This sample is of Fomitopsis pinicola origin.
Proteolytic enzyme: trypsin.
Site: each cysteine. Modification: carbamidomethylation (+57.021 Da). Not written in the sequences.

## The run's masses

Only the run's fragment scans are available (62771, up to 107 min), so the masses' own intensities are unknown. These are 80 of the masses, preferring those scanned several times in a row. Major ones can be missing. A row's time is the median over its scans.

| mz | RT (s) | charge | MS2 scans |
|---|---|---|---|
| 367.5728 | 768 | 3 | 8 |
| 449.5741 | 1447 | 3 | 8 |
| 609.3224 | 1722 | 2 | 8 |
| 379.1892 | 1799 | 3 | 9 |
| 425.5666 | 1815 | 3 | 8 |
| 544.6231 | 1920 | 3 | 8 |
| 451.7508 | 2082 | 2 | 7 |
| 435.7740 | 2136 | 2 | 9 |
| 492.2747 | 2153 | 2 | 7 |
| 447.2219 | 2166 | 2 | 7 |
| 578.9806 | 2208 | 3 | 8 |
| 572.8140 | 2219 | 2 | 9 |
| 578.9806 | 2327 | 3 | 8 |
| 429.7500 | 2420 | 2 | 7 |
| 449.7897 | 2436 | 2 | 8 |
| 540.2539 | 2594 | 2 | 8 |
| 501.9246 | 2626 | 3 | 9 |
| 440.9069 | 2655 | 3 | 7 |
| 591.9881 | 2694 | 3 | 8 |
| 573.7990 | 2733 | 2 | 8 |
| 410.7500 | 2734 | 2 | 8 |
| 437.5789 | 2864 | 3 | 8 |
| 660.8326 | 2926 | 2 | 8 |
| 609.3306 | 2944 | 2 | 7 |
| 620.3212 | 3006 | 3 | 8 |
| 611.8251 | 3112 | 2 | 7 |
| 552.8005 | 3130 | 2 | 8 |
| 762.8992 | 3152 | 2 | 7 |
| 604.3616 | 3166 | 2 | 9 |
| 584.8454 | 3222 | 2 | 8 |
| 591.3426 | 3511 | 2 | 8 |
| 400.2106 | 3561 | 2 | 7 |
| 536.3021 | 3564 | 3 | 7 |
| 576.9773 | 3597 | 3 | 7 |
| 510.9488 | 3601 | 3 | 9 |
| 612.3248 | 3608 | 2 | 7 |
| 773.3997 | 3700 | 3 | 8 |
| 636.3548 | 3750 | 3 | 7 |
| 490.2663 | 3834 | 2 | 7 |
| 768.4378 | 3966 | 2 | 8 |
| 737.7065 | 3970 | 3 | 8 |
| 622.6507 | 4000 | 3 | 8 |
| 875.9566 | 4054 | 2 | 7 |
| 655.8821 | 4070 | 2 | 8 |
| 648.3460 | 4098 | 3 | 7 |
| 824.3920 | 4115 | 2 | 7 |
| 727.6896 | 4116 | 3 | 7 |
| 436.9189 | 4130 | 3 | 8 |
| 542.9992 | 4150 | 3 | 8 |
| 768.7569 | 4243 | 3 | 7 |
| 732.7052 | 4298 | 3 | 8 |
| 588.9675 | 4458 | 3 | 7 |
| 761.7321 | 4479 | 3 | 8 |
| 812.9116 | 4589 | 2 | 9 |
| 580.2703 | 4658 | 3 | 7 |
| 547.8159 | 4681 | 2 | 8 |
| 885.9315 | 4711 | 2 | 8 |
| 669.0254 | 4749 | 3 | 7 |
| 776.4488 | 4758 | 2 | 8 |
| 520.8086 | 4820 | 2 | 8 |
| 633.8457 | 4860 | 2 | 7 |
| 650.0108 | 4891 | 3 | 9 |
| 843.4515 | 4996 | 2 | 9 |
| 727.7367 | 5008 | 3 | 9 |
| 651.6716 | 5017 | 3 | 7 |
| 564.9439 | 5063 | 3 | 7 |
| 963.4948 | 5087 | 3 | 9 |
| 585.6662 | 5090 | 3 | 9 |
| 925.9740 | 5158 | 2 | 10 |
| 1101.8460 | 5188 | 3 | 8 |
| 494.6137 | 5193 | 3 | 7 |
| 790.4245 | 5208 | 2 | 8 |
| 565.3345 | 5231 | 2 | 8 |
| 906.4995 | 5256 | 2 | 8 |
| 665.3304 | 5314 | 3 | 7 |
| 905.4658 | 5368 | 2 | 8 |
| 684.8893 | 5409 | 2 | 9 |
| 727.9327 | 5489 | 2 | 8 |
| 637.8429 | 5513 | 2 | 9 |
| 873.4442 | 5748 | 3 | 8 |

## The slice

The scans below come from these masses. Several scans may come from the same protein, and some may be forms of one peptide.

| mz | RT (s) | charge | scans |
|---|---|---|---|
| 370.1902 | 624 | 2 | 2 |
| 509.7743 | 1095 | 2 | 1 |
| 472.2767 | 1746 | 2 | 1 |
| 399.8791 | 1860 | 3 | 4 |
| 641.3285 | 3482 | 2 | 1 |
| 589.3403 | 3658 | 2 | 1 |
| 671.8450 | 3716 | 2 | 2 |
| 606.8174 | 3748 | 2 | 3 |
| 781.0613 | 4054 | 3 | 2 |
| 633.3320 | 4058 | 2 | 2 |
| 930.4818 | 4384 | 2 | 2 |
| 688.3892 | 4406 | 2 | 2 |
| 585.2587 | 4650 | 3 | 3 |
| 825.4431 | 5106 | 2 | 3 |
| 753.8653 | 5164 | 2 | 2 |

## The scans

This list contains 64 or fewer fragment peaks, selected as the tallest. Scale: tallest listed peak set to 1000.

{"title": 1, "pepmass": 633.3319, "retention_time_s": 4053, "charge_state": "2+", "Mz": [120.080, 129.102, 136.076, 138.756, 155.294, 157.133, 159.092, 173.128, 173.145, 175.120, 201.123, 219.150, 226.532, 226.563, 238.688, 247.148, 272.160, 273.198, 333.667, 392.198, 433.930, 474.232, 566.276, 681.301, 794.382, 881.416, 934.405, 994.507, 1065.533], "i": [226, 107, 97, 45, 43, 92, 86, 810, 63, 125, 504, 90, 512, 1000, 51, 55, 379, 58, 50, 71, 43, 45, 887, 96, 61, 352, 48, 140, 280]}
Best hit: TVALSIDPYMR (99%)
Marked peaks:
136.08 imm. Y
173.13 a(2)
175.12 y(1)
201.12 b(2)
272.16 b(3)
566.28 y(4)
681.30 y(5)
794.38 y(6)
881.42 y(7)
994.51 y(8)
1065.53 y(9)

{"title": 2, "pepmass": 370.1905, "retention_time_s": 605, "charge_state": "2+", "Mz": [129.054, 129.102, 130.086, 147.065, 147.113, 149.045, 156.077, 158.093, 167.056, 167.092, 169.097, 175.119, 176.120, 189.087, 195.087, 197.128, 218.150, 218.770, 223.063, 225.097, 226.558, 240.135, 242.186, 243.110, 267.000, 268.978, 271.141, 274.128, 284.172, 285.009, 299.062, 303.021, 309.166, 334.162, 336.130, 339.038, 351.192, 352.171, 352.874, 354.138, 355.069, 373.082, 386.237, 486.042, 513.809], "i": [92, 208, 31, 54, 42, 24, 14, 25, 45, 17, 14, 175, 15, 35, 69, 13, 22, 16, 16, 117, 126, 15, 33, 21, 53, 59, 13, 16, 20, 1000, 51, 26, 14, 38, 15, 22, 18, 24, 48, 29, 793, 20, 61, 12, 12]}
Best hit: SEHPAAK (80%)
Marked peaks:
129.10 y(1)-H2O
130.09 y(1)-NH3
147.11 y(1)
189.09 a(2)
218.15 y(2)
336.13 b(3)-H2O
354.14 b(3)
386.24 y(4)

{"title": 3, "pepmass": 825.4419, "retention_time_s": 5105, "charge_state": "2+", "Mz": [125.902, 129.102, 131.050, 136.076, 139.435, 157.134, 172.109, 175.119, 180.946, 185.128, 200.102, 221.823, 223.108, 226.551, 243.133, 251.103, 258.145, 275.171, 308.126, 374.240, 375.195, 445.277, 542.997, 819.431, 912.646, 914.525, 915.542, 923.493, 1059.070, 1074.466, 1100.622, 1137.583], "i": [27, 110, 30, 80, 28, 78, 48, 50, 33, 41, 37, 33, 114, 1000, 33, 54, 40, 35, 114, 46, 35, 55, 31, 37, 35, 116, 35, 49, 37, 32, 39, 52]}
Best hit: SYGLESVGDAILAVQK (90%)
Marked peaks:
129.10 y(1)-H2O
136.08 imm. Y
223.11 a(2)
251.10 b(2)
258.15 y(2)-NH3
275.17 y(2)
308.13 b(3)
374.24 y(3)
445.28 y(4)
914.53 y(9)
1100.62 y(11)

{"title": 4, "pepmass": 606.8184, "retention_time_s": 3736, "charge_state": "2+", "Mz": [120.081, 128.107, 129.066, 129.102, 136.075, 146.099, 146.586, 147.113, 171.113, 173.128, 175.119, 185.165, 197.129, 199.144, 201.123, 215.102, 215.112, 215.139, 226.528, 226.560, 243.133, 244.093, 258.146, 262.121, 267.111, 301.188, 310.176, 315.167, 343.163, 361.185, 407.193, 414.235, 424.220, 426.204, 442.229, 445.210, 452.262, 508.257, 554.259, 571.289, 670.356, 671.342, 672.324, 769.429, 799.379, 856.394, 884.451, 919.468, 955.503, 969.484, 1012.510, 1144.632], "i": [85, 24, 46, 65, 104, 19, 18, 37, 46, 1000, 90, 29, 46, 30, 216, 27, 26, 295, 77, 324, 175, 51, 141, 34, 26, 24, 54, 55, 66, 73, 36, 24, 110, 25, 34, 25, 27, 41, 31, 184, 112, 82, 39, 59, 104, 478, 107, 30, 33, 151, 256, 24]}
Best hit: SLGADVVFNYK (99%)
Marked peaks:
120.08 imm. F
129.07 internal-GA
129.10 y(1)-H2O
136.08 imm. Y
147.11 y(1)
171.11 internal-LG
173.13 a(2)
199.14 internal-VV
201.12 b(2)
215.10 internal-DV
244.09 internal-GAD
258.15 b(3)
262.12 internal-FN
310.18 y(2)
343.16 internal-GADV
407.19 y(3)-NH3
424.22 y(3)
426.20 b(5)-H2O
554.26 y(4)-NH3
571.29 y(4)
670.36 y(5)
769.43 y(6)
884.45 y(7)
1012.51 y(9)
Probably co-isolated: ELIGGAYFGER (2+), giving y(1) 175.12, b(2) 243.13, y(3) 361.19, y(7) 799.38, y(8) 856.39, y(9) 969.48

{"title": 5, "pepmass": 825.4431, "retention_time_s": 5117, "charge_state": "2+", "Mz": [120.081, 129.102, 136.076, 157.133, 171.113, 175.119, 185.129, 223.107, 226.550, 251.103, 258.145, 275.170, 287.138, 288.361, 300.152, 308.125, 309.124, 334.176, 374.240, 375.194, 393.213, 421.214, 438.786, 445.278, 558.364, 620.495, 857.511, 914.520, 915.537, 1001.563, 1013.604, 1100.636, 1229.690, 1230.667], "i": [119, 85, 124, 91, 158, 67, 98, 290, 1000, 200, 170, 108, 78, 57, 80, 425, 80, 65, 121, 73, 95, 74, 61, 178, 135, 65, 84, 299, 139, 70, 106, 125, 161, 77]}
Same precursor as scan 3 and at about the same time. Recurring here: that scan's b(2), b(3), y(2), y(3), y(4), y(9) and y(11).
Best hit: SYGLESVGDAILAVQK (99%)
Marked peaks:
129.10 y(1)-H2O
136.08 imm. Y
157.13 internal-AI-CO
171.11 internal-GL
185.13 internal-AI
223.11 a(2)
251.10 b(2)
258.15 y(2)-NH3
275.17 y(2)
308.13 b(3)
334.18 internal-YGL
374.24 y(3)
393.21 a(4)
421.21 b(4)
445.28 y(4)
558.36 y(5)
857.51 y(8)
914.52 y(9)
1013.60 y(10)
1100.64 y(11)
1229.69 y(12)

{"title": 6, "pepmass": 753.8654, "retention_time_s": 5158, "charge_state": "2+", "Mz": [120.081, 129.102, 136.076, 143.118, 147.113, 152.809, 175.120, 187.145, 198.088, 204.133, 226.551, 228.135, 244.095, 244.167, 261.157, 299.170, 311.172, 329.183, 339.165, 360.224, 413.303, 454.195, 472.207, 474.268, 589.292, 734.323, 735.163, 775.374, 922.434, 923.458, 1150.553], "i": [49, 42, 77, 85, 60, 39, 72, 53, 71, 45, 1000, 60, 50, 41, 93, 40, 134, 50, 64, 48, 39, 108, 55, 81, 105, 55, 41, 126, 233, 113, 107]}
Best hit: EGGIDIFWDNVGGK (99%)
Marked peaks:
120.08 imm. F
129.10 y(1)-H2O
147.11 y(1)
204.13 y(2)
228.14 internal-GGI
244.10 b(3)
261.16 y(3)
339.17 b(4)-H2O
360.22 y(4)
454.20 b(5)-H2O
472.21 b(5)
474.27 y(5)
589.29 y(6)
775.37 y(7)
922.43 y(8)
1150.55 y(10)

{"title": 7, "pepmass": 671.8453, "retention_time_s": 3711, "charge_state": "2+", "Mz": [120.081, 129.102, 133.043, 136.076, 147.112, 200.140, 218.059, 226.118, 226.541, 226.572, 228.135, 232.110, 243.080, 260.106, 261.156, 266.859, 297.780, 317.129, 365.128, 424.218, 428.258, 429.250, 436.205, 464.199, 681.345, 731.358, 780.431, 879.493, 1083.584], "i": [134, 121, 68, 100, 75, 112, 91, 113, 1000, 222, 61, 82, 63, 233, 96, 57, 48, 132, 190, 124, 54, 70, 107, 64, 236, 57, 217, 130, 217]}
Best hit: VCGFVVGSLYNK (99%)
Marked peaks:
120.08 imm. F
129.10 y(1)-H2O
133.04 imm. C(cam)
136.08 imm. Y
147.11 y(1)
218.06 internal-CG
232.11 a(2)
260.11 b(2)
261.16 y(2)
317.13 b(3)
365.13 internal-CGF
424.22 y(3)
436.21 a(4)
464.20 b(4)
681.35 y(6)
780.43 y(7)
879.49 y(8)
1083.58 y(10)

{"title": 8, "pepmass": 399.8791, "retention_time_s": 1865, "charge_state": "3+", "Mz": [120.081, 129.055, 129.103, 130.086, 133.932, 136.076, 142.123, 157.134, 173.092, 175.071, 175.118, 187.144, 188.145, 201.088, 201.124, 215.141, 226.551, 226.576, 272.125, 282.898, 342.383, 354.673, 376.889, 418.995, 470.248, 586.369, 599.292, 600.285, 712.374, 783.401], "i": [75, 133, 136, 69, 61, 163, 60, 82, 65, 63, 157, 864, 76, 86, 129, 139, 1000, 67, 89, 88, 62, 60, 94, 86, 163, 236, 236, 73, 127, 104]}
Best hit: TLEAALESAHR (99%)
Marked peaks:
175.12 y(1)
187.14 a(2)
188.15 a(2) 13C
215.14 b(2)
272.13 internal-EAA
470.25 y(4)
599.29 y(5)
712.37 y(6)
783.40 y(7)

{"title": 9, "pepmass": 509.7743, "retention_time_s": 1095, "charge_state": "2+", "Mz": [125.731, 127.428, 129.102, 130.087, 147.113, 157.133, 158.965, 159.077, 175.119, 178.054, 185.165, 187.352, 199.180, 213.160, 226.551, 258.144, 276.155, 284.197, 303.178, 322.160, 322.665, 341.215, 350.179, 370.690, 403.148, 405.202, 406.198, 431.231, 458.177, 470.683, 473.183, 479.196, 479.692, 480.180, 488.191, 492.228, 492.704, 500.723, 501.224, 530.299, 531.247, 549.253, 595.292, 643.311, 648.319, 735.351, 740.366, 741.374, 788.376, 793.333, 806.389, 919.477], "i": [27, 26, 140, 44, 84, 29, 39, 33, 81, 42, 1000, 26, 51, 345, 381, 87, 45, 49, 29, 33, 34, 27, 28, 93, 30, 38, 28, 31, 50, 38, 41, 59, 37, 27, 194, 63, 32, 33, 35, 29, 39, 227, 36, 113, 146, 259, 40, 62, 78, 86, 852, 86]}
Best hit: VIASVGSEEK (99%)
Marked peaks:
129.10 y(1)-H2O
130.09 y(1)-NH3
147.11 y(1)
159.08 internal-AS
185.17 a(2)
213.16 b(2)
258.14 y(2)-H2O
276.16 y(2)
284.20 b(3)
403.15 internal-GSEE
405.20 y(3)
492.23 y(4)
531.25 y(5)-H2O
549.25 y(5)
648.32 y(6)
735.35 y(7)
788.38 y(8)-H2O
806.39 y(8)
919.48 y(9)

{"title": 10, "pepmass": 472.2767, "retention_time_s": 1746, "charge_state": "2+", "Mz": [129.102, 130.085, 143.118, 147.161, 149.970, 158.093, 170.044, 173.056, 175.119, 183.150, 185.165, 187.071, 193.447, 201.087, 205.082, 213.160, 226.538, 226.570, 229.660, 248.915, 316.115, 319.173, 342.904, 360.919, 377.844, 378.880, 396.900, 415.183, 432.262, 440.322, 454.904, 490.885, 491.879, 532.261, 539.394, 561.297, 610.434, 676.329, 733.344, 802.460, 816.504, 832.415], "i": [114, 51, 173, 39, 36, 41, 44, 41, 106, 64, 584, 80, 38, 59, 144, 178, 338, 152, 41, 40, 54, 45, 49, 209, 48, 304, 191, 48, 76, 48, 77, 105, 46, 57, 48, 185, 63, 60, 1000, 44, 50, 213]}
Best hit: KVVIVAEDA (90%)
Marked peaks:
187.07 y(2)-H2O
205.08 y(2)
316.12 y(3)-H2O
440.32 b(4)
539.39 b(5)
610.43 b(6)

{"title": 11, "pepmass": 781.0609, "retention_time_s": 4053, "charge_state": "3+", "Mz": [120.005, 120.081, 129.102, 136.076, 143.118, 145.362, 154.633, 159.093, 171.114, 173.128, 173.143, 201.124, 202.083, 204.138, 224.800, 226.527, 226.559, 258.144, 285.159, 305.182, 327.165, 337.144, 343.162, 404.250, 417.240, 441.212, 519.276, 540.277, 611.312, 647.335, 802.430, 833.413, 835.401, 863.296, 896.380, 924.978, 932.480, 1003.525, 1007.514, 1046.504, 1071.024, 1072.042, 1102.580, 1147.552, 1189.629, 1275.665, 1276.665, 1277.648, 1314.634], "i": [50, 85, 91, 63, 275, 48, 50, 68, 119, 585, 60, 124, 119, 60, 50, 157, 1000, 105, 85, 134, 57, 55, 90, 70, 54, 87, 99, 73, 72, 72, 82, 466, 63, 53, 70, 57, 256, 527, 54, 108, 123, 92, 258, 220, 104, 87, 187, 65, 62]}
Relative to scan 4, this peptide measures about 1128.54 Da heavier. The peaks in common include scan 4's b(2) and b(3). Shifted by that mass: that scan's y(1) to 1275.67 (y(11) here).
Best hit: SLGADVVFNYKTEDTNAVLER (90%)
Marked peaks:
120.08 imm. F
136.08 imm. Y
173.13 a(2)
201.12 b(2)
258.14 b(3)
343.16 internal-GADV
417.24 y(3)
802.43 y(7)
1046.50 y(9)
1071.02 y(19)++
1147.55 y(10)
1275.67 y(11)
1277.65 b(12)-H2O
Probably co-isolated: GINSSVAVWQDVTGK (2+), giving b(2) 171.11, y(3) 305.18, y(4) 404.25, y(5) 519.28, y(6) 647.34, y(7) 833.41, y(8) 932.48, y(10) 1102.58

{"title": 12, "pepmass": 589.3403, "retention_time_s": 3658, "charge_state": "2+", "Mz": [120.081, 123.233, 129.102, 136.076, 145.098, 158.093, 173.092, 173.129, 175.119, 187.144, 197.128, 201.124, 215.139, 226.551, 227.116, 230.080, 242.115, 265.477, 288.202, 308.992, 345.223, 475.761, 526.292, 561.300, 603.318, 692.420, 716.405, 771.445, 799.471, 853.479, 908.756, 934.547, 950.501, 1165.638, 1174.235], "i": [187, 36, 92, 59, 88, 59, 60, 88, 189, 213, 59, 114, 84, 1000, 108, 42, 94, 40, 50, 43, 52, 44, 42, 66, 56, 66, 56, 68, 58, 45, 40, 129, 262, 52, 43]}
Best hit: no confident match

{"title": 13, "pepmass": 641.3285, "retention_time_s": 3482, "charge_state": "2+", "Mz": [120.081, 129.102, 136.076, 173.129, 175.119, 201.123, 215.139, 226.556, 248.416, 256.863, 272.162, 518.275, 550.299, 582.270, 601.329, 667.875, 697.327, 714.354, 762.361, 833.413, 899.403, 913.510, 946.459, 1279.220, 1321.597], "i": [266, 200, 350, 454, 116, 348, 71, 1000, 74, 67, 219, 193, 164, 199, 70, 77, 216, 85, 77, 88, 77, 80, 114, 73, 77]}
Against scan 1, the neutral mass is about 15.99 Da heavier. Shared peaks include scan 1's b(2), b(3) and y(1). Shifted by that mass: that scan's y(4) to 582.27.
Best hit: TVALSIDPYM[Oxidation]R (90%)
Marked peaks:
136.08 imm. Y
173.13 a(2)
175.12 y(1)
201.12 b(2)
272.16 b(3)
518.28 y(4)-CH4SO
582.27 y(4)
833.41 y(7)-CH4SO

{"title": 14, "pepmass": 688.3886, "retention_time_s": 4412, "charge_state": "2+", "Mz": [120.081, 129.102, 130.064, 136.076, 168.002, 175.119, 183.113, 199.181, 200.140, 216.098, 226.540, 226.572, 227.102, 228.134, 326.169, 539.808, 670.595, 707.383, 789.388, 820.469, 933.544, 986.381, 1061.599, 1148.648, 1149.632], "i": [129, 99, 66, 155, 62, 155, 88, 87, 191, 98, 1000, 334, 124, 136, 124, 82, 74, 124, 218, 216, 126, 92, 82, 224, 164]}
Best hit: NLSQIIYQQLR (99%)
Marked peaks:
136.08 imm. Y
175.12 y(1)
200.14 a(2)
228.13 b(2)
707.38 y(5)
820.47 y(6)
933.54 y(7)
1061.60 y(8)
1148.65 y(9)

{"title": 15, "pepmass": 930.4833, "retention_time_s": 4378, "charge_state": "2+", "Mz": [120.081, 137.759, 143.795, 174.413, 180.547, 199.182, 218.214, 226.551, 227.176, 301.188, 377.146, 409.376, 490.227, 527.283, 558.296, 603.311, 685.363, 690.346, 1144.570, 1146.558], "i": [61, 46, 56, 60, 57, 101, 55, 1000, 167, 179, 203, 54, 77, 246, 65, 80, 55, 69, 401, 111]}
Best hit: ILFNDIPAANTYPEPGK (90%)
Marked peaks:
120.08 imm. F
199.18 a(2)
227.18 b(2)
301.19 y(3)
377.15 internal-FND
490.23 internal-LFND
527.28 y(5)
603.31 b(5)
690.35 y(6)
1144.57 y(11)

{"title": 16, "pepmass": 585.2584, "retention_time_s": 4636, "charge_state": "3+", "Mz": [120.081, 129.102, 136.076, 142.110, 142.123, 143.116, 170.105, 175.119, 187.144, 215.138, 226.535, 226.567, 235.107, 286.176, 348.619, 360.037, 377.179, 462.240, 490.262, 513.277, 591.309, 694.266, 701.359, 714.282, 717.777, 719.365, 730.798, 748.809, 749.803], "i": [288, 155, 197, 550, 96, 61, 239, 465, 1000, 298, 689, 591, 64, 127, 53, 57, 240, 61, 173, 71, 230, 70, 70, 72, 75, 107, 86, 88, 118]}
Best hit: not identified

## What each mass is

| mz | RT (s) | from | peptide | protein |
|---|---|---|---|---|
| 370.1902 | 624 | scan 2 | SEHPAAK (uncertain) | Enoyl reductase (ER) domain-containing protein (S8DLP2), if the peptide is right |
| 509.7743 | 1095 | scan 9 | VIASVGSEEK | Enoyl reductase (ER) domain-containing protein (S8DLP2) |
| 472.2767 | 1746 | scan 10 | KVVIVAEDA | Enoyl reductase (ER) domain-containing protein (S8DLP2) |
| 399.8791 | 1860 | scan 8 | TLEAALESAHR | Enoyl reductase (ER) domain-containing protein (S8DLP2) |
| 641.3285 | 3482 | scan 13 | TVALSIDPYM[Oxidation]R | Enoyl reductase (ER) domain-containing protein (S8DLP2) |
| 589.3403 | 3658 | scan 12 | unknown | - |
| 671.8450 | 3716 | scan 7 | VCGFVVGSLYNK | Enoyl reductase (ER) domain-containing protein (S8DLP2) |
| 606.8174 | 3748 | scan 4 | SLGADVVFNYK | Enoyl reductase (ER) domain-containing protein (S8DLP2) |
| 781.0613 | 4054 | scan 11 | SLGADVVFNYKTEDTNAVLER | Enoyl reductase (ER) domain-containing protein (S8DLP2) |
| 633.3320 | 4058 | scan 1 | TVALSIDPYMR | Enoyl reductase (ER) domain-containing protein (S8DLP2) |
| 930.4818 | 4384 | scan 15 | ILFNDIPAANTYPEPGK | Enoyl reductase (ER) domain-containing protein (S8DLP2) |
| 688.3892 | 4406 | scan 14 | NLSQIIYQQLR | Enoyl reductase (ER) domain-containing protein (S8DLP2) |
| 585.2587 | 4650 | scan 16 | unknown | - |
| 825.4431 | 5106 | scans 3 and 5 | SYGLESVGDAILAVQK | Enoyl reductase (ER) domain-containing protein (S8DLP2) |
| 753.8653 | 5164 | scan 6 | EGGIDIFWDNVGGK | Enoyl reductase (ER) domain-containing protein (S8DLP2) |

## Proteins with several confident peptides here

- Scans 1, 3, 4, 5, 6, 7, 8, 9, 10, 11, 13, 14 and 15: 11 peptides of Enoyl reductase (ER) domain-containing protein (FOMPIDRAFT_1134389, S8DLP2, Fomitopsis schrenkii). These scans cover residues 9-25, 50-60, 191-200, 206-251, 273-295, 320-335 and 342-350 of its 350 residues. Scan 2 may belong here too.